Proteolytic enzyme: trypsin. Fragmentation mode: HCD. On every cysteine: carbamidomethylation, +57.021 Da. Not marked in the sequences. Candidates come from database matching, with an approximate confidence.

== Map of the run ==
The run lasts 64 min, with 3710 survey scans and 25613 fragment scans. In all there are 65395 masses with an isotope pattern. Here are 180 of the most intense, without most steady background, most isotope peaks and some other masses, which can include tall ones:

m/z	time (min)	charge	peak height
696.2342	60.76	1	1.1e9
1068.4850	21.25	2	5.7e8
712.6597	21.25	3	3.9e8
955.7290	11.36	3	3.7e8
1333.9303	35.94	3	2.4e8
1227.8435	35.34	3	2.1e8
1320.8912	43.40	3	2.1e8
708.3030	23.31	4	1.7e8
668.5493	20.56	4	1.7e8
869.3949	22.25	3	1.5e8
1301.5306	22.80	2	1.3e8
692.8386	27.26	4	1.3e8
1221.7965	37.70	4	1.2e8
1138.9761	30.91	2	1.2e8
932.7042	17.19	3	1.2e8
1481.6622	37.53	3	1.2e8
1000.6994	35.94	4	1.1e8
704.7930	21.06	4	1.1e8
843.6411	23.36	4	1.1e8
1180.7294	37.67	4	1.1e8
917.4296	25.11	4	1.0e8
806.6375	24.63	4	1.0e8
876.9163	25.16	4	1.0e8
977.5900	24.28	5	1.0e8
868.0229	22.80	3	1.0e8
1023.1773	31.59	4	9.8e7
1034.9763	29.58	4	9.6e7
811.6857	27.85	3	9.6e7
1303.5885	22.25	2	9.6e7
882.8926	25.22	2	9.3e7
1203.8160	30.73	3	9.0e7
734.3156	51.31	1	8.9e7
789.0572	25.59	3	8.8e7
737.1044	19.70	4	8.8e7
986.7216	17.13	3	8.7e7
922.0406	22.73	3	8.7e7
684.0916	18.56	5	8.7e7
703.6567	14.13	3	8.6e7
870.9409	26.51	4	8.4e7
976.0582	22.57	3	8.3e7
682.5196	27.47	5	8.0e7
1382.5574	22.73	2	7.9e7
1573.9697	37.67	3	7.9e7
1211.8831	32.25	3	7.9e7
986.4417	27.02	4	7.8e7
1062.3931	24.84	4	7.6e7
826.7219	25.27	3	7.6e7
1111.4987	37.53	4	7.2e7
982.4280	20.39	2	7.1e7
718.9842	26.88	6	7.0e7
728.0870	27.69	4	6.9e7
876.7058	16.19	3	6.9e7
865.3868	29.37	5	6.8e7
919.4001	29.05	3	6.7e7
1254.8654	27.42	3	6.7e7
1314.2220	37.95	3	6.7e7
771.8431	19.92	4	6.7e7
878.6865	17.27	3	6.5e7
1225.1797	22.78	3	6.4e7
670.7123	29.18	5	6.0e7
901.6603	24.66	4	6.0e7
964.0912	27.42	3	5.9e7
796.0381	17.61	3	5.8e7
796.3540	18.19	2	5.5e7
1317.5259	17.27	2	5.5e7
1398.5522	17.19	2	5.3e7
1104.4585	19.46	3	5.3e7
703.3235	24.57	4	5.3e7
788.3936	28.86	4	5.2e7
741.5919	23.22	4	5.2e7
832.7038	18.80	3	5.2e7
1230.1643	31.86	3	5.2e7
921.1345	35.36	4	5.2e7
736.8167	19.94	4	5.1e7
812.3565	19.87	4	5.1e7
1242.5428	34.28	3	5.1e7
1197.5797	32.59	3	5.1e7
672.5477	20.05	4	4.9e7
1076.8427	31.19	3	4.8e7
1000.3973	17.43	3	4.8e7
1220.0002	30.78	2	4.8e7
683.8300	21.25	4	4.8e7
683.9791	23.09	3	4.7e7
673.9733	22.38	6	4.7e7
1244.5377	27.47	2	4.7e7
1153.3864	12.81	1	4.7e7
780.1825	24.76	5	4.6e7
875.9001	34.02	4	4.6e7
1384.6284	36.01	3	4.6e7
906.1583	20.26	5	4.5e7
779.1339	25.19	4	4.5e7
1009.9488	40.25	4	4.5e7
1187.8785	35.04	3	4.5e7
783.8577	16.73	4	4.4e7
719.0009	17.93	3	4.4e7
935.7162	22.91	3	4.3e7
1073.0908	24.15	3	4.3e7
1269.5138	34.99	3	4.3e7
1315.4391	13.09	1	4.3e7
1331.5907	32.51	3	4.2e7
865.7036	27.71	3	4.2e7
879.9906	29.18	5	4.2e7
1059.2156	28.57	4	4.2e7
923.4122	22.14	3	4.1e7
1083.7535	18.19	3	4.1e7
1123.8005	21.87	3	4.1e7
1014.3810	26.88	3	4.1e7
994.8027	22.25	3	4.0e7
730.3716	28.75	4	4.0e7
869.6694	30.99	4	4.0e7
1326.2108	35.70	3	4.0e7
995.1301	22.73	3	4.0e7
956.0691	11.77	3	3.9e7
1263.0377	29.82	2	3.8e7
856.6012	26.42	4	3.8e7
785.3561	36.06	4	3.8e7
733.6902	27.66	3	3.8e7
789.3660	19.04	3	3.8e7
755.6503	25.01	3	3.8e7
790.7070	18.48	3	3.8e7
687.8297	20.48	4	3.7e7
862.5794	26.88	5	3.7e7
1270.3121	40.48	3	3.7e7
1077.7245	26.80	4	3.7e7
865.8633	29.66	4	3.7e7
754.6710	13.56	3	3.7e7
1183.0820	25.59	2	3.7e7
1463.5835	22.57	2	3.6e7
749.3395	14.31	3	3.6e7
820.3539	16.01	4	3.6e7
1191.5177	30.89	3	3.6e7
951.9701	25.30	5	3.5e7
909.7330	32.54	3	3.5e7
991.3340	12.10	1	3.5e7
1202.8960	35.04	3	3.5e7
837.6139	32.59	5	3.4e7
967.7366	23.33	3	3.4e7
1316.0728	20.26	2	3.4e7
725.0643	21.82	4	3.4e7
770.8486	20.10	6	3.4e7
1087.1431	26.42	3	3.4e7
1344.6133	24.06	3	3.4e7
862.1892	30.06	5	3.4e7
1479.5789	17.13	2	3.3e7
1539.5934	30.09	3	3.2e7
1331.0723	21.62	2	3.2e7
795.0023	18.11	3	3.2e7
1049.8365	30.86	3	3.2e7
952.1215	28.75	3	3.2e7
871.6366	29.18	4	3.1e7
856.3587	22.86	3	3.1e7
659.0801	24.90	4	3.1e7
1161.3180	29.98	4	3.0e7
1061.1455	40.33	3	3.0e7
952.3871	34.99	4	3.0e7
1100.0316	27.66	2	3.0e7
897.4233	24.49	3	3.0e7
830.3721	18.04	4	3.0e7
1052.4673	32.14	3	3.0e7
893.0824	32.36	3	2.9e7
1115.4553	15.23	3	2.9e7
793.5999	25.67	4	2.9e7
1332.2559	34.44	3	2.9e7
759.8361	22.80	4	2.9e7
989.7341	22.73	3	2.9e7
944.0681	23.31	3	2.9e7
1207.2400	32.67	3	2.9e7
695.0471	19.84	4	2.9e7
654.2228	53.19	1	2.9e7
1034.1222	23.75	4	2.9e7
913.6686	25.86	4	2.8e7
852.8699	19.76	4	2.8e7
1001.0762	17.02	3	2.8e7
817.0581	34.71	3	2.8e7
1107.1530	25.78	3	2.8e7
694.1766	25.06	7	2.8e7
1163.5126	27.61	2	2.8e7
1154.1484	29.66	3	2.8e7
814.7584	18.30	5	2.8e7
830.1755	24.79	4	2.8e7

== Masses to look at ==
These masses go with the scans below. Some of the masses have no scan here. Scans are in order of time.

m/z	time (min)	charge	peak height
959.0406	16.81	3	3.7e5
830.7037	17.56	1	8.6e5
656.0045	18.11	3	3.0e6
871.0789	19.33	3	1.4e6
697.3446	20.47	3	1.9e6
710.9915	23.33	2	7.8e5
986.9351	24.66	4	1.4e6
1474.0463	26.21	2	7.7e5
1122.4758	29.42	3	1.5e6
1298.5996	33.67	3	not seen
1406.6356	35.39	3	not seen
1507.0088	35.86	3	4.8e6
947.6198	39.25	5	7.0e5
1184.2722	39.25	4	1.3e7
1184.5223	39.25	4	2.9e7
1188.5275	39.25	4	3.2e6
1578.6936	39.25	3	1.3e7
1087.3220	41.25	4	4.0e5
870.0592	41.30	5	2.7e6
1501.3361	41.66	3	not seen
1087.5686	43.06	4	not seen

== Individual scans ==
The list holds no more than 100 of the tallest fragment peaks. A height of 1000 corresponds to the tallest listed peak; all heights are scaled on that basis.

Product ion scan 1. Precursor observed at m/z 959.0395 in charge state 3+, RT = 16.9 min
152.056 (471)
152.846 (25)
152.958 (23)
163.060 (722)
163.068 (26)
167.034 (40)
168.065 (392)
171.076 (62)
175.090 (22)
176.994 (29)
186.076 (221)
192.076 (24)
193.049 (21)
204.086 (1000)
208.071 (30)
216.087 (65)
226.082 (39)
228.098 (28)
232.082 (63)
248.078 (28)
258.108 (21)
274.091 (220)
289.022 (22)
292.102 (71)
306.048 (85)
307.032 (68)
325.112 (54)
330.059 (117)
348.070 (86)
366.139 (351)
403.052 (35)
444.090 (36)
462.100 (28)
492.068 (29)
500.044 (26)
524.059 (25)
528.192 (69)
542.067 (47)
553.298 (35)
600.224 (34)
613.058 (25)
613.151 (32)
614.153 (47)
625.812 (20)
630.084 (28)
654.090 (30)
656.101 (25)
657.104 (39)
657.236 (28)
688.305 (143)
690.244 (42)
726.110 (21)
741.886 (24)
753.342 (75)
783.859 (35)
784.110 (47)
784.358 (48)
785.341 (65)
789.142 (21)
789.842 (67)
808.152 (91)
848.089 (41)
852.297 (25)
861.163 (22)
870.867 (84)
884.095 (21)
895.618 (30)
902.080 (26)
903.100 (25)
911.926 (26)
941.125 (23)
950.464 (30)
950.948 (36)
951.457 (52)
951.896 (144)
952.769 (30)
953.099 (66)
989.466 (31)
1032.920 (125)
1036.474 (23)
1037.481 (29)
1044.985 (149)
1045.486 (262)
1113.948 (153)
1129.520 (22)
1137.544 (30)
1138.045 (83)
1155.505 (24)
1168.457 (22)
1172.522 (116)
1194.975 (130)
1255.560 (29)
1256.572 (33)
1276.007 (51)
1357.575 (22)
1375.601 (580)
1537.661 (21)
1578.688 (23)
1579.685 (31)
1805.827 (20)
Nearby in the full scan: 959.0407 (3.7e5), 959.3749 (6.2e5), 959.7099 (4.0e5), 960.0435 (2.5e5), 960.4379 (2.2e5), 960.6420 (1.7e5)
Likeliest peptide: none found

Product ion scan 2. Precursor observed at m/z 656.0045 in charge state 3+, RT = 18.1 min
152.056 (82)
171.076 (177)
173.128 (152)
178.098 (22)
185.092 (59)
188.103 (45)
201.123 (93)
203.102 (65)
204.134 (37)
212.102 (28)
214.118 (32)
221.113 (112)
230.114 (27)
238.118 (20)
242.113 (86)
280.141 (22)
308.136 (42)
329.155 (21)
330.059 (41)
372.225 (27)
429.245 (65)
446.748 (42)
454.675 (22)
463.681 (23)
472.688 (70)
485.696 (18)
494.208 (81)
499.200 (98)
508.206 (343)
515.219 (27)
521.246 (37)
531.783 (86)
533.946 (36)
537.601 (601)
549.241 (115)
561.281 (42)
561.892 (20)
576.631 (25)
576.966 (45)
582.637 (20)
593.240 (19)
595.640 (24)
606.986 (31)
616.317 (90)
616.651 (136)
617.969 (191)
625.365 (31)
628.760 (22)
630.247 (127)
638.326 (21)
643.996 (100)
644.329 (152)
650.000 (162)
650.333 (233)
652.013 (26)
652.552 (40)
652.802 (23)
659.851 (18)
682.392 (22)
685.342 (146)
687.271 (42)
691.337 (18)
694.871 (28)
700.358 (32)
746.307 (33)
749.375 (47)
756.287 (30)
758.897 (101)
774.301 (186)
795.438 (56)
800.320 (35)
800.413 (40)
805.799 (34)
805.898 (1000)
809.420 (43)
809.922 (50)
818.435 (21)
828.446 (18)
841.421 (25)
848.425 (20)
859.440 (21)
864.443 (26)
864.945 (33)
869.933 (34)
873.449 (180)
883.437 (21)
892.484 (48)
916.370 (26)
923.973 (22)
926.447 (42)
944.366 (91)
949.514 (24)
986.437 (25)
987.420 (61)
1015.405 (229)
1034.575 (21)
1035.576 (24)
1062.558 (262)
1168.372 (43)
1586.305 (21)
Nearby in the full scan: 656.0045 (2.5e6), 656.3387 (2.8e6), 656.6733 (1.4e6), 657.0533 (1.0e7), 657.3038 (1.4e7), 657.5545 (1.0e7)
Likeliest peptide: TVATTRPTPHPTGAQTQTT
Confidence in the match: 99%
Annotation:
173.128,a2
201.123,b2
203.102,y2-H2O
212.102,int. TGA-H2O
221.113,y2
230.114,int. TGA
521.246,y10++
531.783,b10++
561.281,int. PHPTGA
650.000,prec-H2O+++
650.333,prec-NH3+++
694.871,b14++
758.897,b15++
800.413,b16-H2O++
809.420,b16++
809.922,b16++ iso1
828.446,b8
864.443,b17-H2O++
864.945,b17-NH3++
873.449,b17++
883.437,y17++
923.973,b18++
1034.575,a10
1035.576,a10 iso1
1062.558,b10

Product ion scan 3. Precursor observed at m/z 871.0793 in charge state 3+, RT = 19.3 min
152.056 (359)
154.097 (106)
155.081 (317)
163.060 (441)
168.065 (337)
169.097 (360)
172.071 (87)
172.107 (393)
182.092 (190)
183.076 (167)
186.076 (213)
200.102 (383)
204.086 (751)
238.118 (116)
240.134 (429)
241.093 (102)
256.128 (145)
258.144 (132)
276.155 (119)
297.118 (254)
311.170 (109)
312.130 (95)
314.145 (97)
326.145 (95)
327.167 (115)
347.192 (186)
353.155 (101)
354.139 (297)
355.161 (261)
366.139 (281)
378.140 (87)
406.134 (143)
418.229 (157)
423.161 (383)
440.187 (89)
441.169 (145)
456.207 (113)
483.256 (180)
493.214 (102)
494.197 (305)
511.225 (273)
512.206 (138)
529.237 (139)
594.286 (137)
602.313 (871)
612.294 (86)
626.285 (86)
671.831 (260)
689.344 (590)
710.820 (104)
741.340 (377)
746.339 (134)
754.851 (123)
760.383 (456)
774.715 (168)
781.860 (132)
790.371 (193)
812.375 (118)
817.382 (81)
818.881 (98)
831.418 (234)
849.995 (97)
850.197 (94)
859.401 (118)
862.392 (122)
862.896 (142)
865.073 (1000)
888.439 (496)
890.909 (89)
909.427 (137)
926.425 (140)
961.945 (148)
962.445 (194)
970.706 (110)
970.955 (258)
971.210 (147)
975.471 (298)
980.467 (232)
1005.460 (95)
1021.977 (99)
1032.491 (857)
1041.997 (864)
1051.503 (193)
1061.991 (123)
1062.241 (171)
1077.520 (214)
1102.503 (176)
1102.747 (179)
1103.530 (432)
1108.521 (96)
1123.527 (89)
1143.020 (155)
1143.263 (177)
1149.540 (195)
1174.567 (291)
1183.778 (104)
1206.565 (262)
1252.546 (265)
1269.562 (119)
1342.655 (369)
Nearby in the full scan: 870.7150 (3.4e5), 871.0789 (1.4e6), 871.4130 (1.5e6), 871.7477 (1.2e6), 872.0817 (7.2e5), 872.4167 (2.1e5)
Likeliest peptide: QANGSAPAADKEEPAAAGSGAASPSAAEK
Confidence in the match: 99%
Annotation:
169.097,int. AP
172.071,int. NG
172.107,a2
182.092,b2-H2O
183.076,b2-NH3
200.102,b2
238.118,int. SAP-H2O
240.134,int. APA
256.128,int. SAP
258.144,y2-H2O
276.155,y2
297.118,b3-NH3
311.170,int. APAA
314.145,b3
327.167,int. SAPA
347.192,y3
353.155,b4-H2O
354.139,b4-NH3
355.161,int. PAAD
418.229,y4
440.187,b5-H2O
441.169,b5-NH3
456.207,int. PSAAE
483.256,int. PAADK
511.225,b6-H2O
512.206,b6-NH3
529.237,b6
602.313,y6
612.294,int. PAADKE
626.285,b7
671.831,y16++
689.344,y7
710.820,b15-NH3++
746.339,b16-NH3++
754.851,b16++
760.383,y8
781.860,b17-NH3++
790.371,b17++
818.881,b18++
831.418,y9
862.392,b19++
862.896,b19++ iso1
865.073,prec-H2O+++
888.439,y10
890.909,b20++
926.425,b21++
961.945,b22++
962.445,b22++ iso1
975.471,y11
1005.460,b23++
1032.491,y12
1041.997,y23++
1077.520,y24++
1103.530,y13
1149.540,y26++
1174.567,y14
1206.565,y27++
1252.546,b13-NH3
1269.562,b13
1342.655,y16

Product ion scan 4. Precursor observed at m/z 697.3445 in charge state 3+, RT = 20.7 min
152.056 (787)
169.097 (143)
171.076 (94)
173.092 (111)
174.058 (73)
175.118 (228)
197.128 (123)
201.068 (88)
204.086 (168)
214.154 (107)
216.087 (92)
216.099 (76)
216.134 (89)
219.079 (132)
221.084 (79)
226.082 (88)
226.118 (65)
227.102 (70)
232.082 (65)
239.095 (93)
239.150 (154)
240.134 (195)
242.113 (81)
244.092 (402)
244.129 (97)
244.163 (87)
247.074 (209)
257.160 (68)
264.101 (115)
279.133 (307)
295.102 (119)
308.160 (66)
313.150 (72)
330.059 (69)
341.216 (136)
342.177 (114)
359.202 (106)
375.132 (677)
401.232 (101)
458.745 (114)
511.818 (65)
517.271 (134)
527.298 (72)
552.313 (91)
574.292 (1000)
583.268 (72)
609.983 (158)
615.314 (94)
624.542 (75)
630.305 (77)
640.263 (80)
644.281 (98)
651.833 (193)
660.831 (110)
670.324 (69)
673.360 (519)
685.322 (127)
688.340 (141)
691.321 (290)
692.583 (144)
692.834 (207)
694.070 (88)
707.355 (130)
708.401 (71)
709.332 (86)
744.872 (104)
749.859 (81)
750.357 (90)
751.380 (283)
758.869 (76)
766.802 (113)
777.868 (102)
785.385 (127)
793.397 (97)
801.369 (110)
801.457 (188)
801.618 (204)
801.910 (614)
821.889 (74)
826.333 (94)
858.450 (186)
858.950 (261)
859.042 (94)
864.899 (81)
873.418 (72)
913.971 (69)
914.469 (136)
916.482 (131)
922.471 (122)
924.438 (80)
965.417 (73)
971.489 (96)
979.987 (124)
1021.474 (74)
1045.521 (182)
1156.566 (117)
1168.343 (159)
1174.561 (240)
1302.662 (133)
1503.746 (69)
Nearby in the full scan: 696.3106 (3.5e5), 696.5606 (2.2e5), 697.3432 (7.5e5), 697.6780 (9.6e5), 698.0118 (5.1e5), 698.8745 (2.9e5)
Likeliest peptide: MDQITAQKEEDKVGGTPSR
Confidence in the match: 99%
Annotation:
173.092,int. TA
175.118,y1
216.099,int. GGT
216.134,int. DK-CO
219.079,a2
244.092,int. DQ
244.129,int. DK
247.074,b2
257.160,int. QK
279.133,y6-NH3++
313.150,int. GGTP
342.177,y3-NH3
359.202,y3
375.132,b3
401.232,y8++
458.745,y9++
517.271,y5
574.292,y6
651.833,y12++
673.360,y7
707.355,y13-NH3++
709.332,b12++
749.859,b13-H2O++
750.357,b13-NH3++
751.380,y14++
758.869,b13++
793.397,y15-NH3++
801.457,y8
801.910,y15++
858.450,y16++
858.950,y16++ iso1
913.971,y17-NH3++
914.469,y17-NH3++ iso1
916.482,y9
922.471,y17++
979.987,y18++
1045.521,y10
1156.566,y11-H2O
1302.662,y12

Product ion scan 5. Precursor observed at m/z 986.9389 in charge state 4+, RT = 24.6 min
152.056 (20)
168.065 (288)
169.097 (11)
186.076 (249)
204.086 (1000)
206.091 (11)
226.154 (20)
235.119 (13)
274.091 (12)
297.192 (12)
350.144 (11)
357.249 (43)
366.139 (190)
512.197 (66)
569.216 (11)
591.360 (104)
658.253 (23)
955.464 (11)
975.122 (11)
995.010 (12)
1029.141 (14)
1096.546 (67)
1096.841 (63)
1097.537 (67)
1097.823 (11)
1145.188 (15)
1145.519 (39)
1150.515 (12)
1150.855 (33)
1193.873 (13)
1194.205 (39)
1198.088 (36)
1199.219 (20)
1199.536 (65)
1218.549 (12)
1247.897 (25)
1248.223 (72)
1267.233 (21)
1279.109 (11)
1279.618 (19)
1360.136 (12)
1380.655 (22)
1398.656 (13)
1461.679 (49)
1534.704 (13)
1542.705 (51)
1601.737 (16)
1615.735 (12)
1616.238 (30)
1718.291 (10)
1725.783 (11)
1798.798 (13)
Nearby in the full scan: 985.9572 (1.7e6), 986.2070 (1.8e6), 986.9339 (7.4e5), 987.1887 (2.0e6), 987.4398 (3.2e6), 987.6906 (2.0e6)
Likeliest peptide: APKPVEMVENSTDPHPIK with an N-glycan of about 1956 Da, composition not settled
Confidence in the match: 90%
Annotation:
168.065,HexNAc-2H2O
169.097,b2
186.076,HexNAc-H2O
204.086,HexNAc
226.154,int. PK
235.119,int. PH
297.192,b3
350.144,int. DPH
357.249,y3
366.139,HexHexNAc
512.197,HexHexNAcFuc
591.360,y5
995.010,Y0++
1096.546,Y1++
1198.088,Y2++
1279.109,Y3++
1279.618,Y3++ iso1
1360.136,Y4++
1380.655,b13-H2O
1398.656,b13
1615.735,b15-NH3

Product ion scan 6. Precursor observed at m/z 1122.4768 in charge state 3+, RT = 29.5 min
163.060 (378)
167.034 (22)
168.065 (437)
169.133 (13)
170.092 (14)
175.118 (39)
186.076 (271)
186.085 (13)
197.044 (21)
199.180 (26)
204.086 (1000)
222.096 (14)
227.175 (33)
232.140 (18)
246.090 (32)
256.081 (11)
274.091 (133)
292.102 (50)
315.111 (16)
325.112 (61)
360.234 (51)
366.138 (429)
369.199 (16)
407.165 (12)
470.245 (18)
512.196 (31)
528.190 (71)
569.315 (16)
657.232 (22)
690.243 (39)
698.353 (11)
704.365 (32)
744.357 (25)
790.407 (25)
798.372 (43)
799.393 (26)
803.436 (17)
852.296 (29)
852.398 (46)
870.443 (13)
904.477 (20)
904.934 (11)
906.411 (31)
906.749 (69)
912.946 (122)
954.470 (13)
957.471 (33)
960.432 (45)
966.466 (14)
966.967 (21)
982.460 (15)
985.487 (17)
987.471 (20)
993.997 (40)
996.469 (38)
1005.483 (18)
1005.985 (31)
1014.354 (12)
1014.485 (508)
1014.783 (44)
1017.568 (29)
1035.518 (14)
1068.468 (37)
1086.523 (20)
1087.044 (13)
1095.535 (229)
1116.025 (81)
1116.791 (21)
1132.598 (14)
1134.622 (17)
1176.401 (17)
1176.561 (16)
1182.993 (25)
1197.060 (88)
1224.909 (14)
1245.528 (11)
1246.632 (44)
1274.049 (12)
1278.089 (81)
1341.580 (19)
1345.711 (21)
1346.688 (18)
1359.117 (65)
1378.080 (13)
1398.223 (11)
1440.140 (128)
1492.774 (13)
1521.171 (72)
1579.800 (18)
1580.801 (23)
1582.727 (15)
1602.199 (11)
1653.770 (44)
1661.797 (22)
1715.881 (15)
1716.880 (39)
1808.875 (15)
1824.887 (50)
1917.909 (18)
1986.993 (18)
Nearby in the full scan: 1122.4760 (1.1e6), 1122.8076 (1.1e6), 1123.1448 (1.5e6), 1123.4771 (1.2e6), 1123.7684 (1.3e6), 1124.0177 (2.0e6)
Likeliest peptide: NMSFVNDLTVTQDGRK plus an N-glycan near 1541 Da; its composition is open
Confidence in the match: 90%
Annotation:
168.065,HexNAc-2H2O
186.076,HexNAc-H2O
204.086,HexNAc
246.090,b2
315.111,b3-H2O
360.234,y3
366.138,HexHexNAc
528.190,Hex2HexNAc
704.365,y6
744.357,Y2+++
790.407,y14++
798.372,Y3+++
803.436,y7
852.398,Y4+++
904.477,y8
906.411,Y5+++
906.749,Y5+++ iso1
912.946,Y0++
1014.485,Y1++
1017.568,y9
1116.025,Y2++
1132.598,y10
1197.060,Y3++
1246.632,y11
1278.089,Y4++
1345.711,y12
1359.117,Y5++
1492.774,y13
1579.800,y14
1580.801,y14 iso1
1824.887,Y0

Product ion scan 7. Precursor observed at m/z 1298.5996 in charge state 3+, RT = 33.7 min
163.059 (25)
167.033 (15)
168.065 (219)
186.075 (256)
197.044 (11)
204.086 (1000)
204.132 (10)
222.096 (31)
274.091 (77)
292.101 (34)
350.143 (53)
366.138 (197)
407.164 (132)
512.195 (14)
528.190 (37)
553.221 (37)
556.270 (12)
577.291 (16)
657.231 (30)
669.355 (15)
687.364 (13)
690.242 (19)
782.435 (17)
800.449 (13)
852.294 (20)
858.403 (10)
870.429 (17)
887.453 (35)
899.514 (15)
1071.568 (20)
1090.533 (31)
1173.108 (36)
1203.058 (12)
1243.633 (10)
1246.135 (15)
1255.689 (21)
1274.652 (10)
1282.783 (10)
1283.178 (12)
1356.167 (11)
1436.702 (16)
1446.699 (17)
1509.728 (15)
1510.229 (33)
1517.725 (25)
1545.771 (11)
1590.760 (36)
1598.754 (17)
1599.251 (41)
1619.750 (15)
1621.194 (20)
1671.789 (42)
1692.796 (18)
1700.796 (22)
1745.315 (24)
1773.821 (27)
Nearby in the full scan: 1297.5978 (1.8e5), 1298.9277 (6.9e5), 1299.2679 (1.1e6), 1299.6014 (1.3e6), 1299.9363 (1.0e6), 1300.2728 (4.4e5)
Likeliest peptide: SLTQGSLIVGDLAPVNGTSQGK plus an N-glycan near 1752 Da; its composition is open
Confidence in the match: 90%
Annotation:
168.065,HexNAc-2H2O
186.075,HexNAc-H2O
204.086,HexNAc
204.132,y2
274.091,NeuAc-H2O
292.101,NeuAc
366.138,HexHexNAc
528.190,Hex2HexNAc
556.270,b6-H2O
577.291,y6
657.231,HexHexNAcNeuAc
669.355,b7-H2O
687.364,b7
782.435,b8-H2O
800.449,b8
870.429,y9-NH3
887.453,y9
899.514,b9
1071.568,b11
1173.108,Y1++
1243.633,y13
1255.689,b13
1274.652,Y2++
1436.702,Y4++
1517.725,Y5++

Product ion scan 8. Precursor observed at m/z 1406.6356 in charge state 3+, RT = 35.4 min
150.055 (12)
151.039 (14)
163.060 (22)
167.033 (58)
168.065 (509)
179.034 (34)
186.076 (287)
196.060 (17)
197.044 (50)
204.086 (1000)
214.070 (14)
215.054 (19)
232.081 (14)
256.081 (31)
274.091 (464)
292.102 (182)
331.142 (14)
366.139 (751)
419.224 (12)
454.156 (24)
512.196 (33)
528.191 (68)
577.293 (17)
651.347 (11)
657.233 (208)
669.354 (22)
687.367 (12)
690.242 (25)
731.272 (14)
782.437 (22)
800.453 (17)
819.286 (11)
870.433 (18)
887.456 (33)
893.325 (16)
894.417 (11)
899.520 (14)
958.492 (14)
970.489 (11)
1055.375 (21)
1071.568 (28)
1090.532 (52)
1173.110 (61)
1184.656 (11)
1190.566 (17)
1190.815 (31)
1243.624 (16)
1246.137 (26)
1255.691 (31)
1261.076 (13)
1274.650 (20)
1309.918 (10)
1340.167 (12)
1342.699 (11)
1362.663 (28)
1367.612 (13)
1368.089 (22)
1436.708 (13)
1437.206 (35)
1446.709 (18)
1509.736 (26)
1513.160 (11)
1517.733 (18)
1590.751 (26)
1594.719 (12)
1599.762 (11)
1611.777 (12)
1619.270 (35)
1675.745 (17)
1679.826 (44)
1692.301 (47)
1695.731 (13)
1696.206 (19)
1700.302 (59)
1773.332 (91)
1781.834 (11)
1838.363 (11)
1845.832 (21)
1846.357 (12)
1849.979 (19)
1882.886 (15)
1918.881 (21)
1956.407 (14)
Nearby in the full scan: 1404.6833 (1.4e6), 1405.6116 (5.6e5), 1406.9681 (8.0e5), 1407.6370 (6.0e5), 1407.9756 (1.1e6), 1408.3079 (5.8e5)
Likeliest peptide: SLTQGSLIVGDLAPVNGTSQGK plus an N-glycan near 2076 Da; its composition is open
Confidence in the match: 90%
Annotation:
168.065,HexNAc-2H2O
186.076,HexNAc-H2O
204.086,HexNAc
274.091,NeuAc-H2O
292.102,NeuAc
366.139,HexHexNAc
419.224,y4
528.191,Hex2HexNAc
577.293,y6
657.233,HexHexNAcNeuAc
669.354,b7-H2O
687.367,b7
782.437,b8-H2O
800.453,b8
870.433,y9-NH3
887.456,y9
899.520,b9
958.492,y10
1071.568,b11
1173.110,Y1++
1184.656,b12
1243.624,y13
1255.691,b13
1274.650,Y2++
1342.699,y14
1436.708,Y4++
1437.206,Y4++ iso1
1517.733,Y5++

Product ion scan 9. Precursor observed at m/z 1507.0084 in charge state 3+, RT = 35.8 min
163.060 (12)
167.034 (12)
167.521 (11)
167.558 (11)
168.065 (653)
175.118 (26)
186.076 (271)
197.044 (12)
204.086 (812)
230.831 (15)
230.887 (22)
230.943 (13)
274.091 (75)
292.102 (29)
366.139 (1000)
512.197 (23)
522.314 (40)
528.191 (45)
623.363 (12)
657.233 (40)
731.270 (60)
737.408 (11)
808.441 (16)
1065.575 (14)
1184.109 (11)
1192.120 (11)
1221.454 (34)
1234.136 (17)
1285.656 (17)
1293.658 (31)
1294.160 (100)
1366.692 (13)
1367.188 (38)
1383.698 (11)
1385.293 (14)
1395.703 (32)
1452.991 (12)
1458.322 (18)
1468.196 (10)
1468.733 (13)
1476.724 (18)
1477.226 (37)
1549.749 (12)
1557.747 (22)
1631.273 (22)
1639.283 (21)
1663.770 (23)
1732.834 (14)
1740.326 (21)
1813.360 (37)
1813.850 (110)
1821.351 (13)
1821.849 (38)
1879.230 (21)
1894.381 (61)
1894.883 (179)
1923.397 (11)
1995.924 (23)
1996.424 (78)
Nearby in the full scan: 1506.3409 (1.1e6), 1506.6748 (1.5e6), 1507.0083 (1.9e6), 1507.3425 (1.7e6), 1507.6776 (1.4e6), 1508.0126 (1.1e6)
Likeliest peptide: LGLSFNSISAVDNGSLANTPHLR plus an N-glycan near 2134 Da; its composition is open, taking the precursor as the M+2 isotope peak
Confidence in the match: 90%
Annotation:
168.065,HexNAc-2H2O
175.118,y1
186.076,HexNAc-H2O
204.086,HexNAc
366.139,HexHexNAc
512.197,HexHexNAcFuc
522.314,y4
528.191,Hex2HexNAc
623.363,y5
737.408,y6
808.441,y7
1065.575,y10
1192.120,Y0++
1293.658,Y1++
1366.692,Y1+Fuc++
1367.188,Y1+Fuc++ iso1

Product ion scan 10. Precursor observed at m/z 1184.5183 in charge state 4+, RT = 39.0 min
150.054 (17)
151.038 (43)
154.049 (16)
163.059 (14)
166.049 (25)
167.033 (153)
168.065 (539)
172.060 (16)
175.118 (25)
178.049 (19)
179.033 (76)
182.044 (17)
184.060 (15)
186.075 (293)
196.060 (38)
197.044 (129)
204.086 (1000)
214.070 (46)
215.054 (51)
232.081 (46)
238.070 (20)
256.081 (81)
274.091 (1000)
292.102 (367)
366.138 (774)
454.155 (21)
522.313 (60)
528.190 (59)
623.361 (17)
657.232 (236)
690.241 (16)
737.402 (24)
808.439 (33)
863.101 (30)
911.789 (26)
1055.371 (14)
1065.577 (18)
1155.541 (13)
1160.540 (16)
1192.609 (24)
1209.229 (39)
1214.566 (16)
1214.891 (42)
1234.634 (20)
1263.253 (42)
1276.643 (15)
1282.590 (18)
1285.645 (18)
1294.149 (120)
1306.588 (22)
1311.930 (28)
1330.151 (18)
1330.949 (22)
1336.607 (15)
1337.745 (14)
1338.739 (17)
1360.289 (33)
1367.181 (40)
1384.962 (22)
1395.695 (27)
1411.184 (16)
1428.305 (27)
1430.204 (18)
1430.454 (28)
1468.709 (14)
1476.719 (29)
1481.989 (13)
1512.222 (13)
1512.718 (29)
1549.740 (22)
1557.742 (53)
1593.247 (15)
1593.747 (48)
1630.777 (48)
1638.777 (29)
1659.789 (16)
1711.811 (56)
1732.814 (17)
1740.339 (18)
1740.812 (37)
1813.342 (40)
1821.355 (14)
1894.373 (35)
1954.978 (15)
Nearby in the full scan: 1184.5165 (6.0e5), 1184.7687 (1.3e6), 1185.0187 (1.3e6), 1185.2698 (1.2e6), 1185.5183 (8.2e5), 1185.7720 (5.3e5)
Likeliest peptide: not identified

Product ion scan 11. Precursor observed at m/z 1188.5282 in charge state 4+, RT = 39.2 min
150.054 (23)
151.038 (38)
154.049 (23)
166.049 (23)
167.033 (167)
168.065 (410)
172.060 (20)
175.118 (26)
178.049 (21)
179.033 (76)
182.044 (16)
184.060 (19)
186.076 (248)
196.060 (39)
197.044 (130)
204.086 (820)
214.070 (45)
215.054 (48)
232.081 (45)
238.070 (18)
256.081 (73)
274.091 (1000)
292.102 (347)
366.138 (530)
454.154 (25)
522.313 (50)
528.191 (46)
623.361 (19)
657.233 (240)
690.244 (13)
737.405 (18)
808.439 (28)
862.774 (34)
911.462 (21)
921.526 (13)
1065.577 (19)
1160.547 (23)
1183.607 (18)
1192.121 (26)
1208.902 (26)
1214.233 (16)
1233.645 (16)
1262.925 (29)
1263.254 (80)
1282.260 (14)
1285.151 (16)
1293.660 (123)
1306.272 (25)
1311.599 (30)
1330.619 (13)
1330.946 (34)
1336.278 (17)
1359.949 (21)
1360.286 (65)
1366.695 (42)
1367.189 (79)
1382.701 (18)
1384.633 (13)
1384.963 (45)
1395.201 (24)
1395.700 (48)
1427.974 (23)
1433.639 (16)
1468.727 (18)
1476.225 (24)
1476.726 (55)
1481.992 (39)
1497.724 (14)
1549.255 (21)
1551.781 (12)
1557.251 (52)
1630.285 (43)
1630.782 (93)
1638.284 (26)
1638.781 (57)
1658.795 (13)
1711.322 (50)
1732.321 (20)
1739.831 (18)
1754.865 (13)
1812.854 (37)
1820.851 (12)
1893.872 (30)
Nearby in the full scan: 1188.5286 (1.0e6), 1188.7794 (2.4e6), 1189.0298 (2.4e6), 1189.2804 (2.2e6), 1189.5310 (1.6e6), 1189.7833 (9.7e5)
Likeliest peptide: LGLSFNSISAVDNGSLANTPHLR, glycosylated (about 2368 Da of glycan, composition uncertain)
Confidence in the match: 90%
Annotation:
168.065,HexNAc-2H2O
175.118,y1
186.076,HexNAc-H2O
204.086,HexNAc
274.091,NeuAc-H2O
292.102,NeuAc
366.138,HexHexNAc
522.313,y4
528.191,Hex2HexNAc
623.361,y5
657.233,HexHexNAcNeuAc
737.405,y6
808.439,y7
862.774,Y1+++
911.462,Y1+Fuc+++
921.526,y8
1065.577,y10
1192.121,Y0++
1293.660,Y1++
1366.695,Y1+Fuc++
1367.189,Y1+Fuc++ iso1
1395.201,Y2++
1395.700,Y2++ iso1
1476.225,Y3++
1476.726,Y3++ iso1
1551.781,y15
1557.251,Y4++
1638.284,Y5++
1638.781,Y5++ iso1

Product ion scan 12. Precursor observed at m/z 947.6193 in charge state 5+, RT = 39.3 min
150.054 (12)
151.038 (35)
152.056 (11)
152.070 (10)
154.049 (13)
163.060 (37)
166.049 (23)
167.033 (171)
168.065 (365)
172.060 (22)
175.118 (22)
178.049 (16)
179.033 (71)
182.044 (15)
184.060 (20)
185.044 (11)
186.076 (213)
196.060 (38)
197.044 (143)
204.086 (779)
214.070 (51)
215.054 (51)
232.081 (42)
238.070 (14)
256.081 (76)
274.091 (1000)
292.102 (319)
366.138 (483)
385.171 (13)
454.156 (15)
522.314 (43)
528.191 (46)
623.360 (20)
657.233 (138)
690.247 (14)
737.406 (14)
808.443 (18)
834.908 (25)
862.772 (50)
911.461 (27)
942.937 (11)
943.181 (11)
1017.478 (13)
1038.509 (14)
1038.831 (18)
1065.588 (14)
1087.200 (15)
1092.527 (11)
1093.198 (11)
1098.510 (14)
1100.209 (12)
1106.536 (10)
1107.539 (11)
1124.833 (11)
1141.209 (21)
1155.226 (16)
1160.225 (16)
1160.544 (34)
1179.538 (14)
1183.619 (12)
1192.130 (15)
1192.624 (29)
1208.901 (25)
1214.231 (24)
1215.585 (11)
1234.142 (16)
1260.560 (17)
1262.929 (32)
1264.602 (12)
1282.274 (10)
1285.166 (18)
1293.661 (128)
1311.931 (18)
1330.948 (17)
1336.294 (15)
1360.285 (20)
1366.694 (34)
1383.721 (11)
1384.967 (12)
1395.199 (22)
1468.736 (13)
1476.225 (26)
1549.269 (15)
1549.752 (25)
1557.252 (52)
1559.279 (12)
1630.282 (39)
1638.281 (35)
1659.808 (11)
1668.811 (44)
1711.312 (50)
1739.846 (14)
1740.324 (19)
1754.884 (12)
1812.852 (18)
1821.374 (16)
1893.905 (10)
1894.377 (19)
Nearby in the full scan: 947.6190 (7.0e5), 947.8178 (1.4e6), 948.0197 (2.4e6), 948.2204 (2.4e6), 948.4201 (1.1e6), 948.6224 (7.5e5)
Likeliest peptide: LGLSFNSISAVDN(+2350.83)GSLANTPHLR
Confidence in the match: 90%
Annotation:
168.065,HexNAc-2H2O
175.118,y1
186.076,HexNAc-H2O
204.086,HexNAc
274.091,NeuAc-H2O
292.102,NeuAc
366.138,HexHexNAc
522.314,y4
528.191,Hex2HexNAc
623.360,y5
657.233,HexHexNAcNeuAc
737.406,y6
808.443,y7
862.772,Y1+++
911.461,Y1+Fuc+++
1038.509,Y4+++
1065.588,y10
1092.527,Y5+++
1192.130,Y0++
1192.624,Y0++ iso1
1293.661,Y1++
1366.694,Y1+Fuc++
1395.199,Y2++
1476.225,Y3++
1557.252,Y4++
1638.281,Y5++

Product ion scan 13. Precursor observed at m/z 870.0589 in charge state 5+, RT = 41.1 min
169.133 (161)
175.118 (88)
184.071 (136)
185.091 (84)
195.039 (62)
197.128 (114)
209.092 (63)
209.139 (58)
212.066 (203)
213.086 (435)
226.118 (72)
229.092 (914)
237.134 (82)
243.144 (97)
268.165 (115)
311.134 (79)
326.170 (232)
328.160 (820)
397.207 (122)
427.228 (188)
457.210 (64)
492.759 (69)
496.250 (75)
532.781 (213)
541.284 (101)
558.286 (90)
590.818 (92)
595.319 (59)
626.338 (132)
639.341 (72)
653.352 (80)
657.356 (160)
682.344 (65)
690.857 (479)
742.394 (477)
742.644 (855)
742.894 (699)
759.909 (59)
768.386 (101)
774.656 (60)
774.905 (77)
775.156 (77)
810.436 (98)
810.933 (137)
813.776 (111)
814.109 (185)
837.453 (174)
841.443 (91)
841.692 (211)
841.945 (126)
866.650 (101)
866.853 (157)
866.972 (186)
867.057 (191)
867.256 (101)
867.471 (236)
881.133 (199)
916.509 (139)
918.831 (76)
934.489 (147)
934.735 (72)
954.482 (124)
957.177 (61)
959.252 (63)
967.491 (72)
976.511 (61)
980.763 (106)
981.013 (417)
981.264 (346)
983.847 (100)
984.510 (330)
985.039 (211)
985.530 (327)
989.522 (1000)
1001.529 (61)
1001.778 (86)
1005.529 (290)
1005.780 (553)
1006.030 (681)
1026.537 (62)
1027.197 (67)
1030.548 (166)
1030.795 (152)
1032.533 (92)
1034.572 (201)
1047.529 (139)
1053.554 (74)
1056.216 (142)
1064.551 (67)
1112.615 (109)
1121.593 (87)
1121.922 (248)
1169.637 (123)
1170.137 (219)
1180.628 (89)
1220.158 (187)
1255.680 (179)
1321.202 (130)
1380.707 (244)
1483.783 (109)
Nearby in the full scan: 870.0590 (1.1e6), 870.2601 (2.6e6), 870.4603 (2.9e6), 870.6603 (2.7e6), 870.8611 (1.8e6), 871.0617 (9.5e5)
Likeliest peptide: NNVVSVNKEPVAEPDIMATNGVVHVITNVLQPPANRPQER
Confidence in the match: 99%
Annotation:
169.133,int. PV-CO
175.118,y1
185.091,int. PD-CO
197.128,int. PV
209.139,int. VH-CO
212.066,b2-NH3
213.086,int. PD
226.118,int. QP
229.092,b2
237.134,int. VH
243.144,int. NK
268.165,int. PVA
311.134,b3-NH3
326.170,int. EPV
328.160,b3
397.207,int. EPVA
427.228,b4
457.210,int. PDIM
492.759,b9++
496.250,b5-H2O
532.781,y9++
541.284,b10++
590.818,b11++
595.319,b6-H2O
626.338,b12++
653.352,y11++
682.344,b13-NH3++
690.857,b13++
759.909,y13++
810.436,y14++
810.933,y14++ iso1
813.776,y22+++
814.109,y22+++ iso1
837.453,y23+++
866.650,prec-NH3^5
866.853,prec-NH3^5 iso1
866.972,y15++
867.057,prec-NH3^5 iso2
867.256,prec-NH3^5 iso3
867.471,y15++ iso1
881.133,y24+++
916.509,y16++
918.831,y25+++
954.482,b18++
957.177,y26+++
984.510,b9
985.039,y17++
989.522,y27+++
1032.533,y28+++
1034.572,y18++
1047.529,y9-NH3
1056.216,y29+++
1064.551,y9
1112.615,y20++
1121.593,y31+++
1121.922,y31+++ iso1
1169.637,y21++
1170.137,y21++ iso1
1180.628,b11
1220.158,y22++
1255.680,y23++
1321.202,y24++
1380.707,b13
1483.783,y27++

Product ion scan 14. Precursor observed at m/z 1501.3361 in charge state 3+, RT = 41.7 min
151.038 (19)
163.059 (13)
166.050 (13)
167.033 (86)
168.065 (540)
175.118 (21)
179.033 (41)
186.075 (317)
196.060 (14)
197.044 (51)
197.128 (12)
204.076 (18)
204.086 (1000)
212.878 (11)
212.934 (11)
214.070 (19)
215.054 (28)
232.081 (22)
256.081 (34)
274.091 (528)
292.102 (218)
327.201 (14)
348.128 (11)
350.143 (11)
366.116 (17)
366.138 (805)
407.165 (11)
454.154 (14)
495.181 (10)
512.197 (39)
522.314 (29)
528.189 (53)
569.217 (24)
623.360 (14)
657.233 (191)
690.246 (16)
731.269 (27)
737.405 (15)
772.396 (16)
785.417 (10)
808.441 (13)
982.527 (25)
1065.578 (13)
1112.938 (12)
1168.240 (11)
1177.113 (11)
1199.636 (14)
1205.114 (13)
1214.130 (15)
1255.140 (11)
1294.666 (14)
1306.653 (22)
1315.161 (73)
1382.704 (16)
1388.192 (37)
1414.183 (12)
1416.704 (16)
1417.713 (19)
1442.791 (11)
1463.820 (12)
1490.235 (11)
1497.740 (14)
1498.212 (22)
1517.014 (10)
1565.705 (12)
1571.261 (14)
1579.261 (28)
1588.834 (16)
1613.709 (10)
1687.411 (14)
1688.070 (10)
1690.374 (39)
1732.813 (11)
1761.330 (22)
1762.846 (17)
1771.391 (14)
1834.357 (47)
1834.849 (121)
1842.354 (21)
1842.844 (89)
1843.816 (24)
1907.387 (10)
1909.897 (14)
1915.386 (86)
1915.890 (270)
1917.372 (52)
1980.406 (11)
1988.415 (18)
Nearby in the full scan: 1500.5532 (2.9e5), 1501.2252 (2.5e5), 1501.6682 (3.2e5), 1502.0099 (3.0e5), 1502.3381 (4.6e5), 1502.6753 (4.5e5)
Likeliest peptide: none found

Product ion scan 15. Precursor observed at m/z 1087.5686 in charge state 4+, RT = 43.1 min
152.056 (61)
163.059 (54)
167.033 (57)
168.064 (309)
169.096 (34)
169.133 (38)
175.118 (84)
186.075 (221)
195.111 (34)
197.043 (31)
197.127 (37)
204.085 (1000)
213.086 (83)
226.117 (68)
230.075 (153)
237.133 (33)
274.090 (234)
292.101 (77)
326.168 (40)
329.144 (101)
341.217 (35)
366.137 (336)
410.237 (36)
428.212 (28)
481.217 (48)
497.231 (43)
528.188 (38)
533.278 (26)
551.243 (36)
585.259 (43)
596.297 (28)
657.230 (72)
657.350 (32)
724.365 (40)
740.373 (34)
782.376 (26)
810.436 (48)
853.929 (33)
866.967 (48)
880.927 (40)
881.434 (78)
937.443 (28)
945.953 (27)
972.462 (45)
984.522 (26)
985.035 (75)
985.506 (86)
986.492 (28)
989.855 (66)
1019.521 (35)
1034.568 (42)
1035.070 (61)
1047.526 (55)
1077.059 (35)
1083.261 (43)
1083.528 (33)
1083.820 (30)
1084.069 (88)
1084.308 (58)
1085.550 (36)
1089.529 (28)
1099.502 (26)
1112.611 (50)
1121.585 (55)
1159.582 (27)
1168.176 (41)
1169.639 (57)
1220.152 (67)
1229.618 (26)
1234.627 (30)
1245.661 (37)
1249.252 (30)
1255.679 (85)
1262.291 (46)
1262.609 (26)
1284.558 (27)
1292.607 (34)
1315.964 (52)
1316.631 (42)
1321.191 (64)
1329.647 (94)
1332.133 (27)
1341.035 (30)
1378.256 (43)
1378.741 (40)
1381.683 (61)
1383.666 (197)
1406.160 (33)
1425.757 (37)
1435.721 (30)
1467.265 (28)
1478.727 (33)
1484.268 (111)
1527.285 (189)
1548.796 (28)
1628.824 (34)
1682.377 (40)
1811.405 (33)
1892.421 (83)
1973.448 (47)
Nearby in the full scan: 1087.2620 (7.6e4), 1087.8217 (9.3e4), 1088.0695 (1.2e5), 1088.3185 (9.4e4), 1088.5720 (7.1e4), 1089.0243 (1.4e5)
Against scan 13, this peptide measures about 0.99 Da heavier. The peaks in common include scan 13's y17++, y18++, y20++, y21++, y22++, y23++, y24++ and y31+++. Shifted by that mass: scan 13's b2 to 230.075, b3 to 329.144, b4 to 428.212, b13 to 1381.683.
Likeliest peptide: N(+0.98)NVVSVNKEPVAEPDIMATNGVVHVITNVLQPPANRPQER
Confidence in the match: 55%
Not ruled out: NN(+0.98)VVSVNKEPVAEPDIMATNGVVHVITNVLQPPANRPQER (35%)
Same sequence; the site is what is uncertain.
Annotation (best match):
175.118,y1
230.075,b2
326.168,int. EPV
329.144,b3
341.217,int. VLQ
428.212,b4
497.231,b5-H2O
596.297,b6-H2O
782.376,y6-NH3
810.436,y14++
853.929,b16++
866.967,y15++
945.953,b18-H2O++
985.035,y17++
1034.568,y18++
1035.070,y18++ iso1
1047.526,y9-NH3
1112.611,y20++
1121.585,y31+++
1169.639,y21++
1220.152,y22++
1234.627,b12-H2O
1255.679,y23++
1321.191,y24++
1381.683,b13
1478.727,b14
1682.377,b32-NH3++

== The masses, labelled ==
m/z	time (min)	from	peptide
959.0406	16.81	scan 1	unassigned
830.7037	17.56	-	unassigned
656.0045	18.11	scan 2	TVATTRPTPHPTGAQTQTT
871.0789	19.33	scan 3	QANGSAPAADKEEPAAAGSGAASPSAAEK
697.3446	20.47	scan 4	MDQITAQKEEDKVGGTPSR
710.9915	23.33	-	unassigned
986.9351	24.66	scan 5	APKPVEMVENSTDPHPIK, glycosylated (about 1956 Da of glycan, composition uncertain)
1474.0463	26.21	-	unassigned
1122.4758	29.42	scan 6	NMSFVNDLTVTQDGRK carrying about 1541 Da of N-glycan of unsettled composition
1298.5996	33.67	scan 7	SLTQGSLIVGDLAPVNGTSQGK plus an N-glycan near 1752 Da; its composition is open
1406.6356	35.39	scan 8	SLTQGSLIVGDLAPVNGTSQGK with an N-glycan of about 2076 Da, composition not settled
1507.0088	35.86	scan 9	LGLSFNSISAVDNGSLANTPHLR, glycosylated (about 2134 Da of glycan, composition uncertain), taking the precursor as the M+2 isotope peak
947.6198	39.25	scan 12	LGLSFNSISAVDN(+2350.83)GSLANTPHLR
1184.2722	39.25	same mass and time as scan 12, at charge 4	LGLSFNSISAVDN(+2350.83)GSLANTPHLR
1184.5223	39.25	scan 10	unassigned
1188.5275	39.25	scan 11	LGLSFNSISAVDNGSLANTPHLR carrying about 2368 Da of N-glycan of unsettled composition
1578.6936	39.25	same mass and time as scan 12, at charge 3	LGLSFNSISAVDN(+2350.83)GSLANTPHLR
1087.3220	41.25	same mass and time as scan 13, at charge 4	NNVVSVNKEPVAEPDIMATNGVVHVITNVLQPPANRPQER
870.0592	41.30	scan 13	NNVVSVNKEPVAEPDIMATNGVVHVITNVLQPPANRPQER
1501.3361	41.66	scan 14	unassigned
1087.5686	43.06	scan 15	N(+0.98)NVVSVNKEPVAEPDIMATNGVVHVITNVLQPPANRPQER (site uncertain)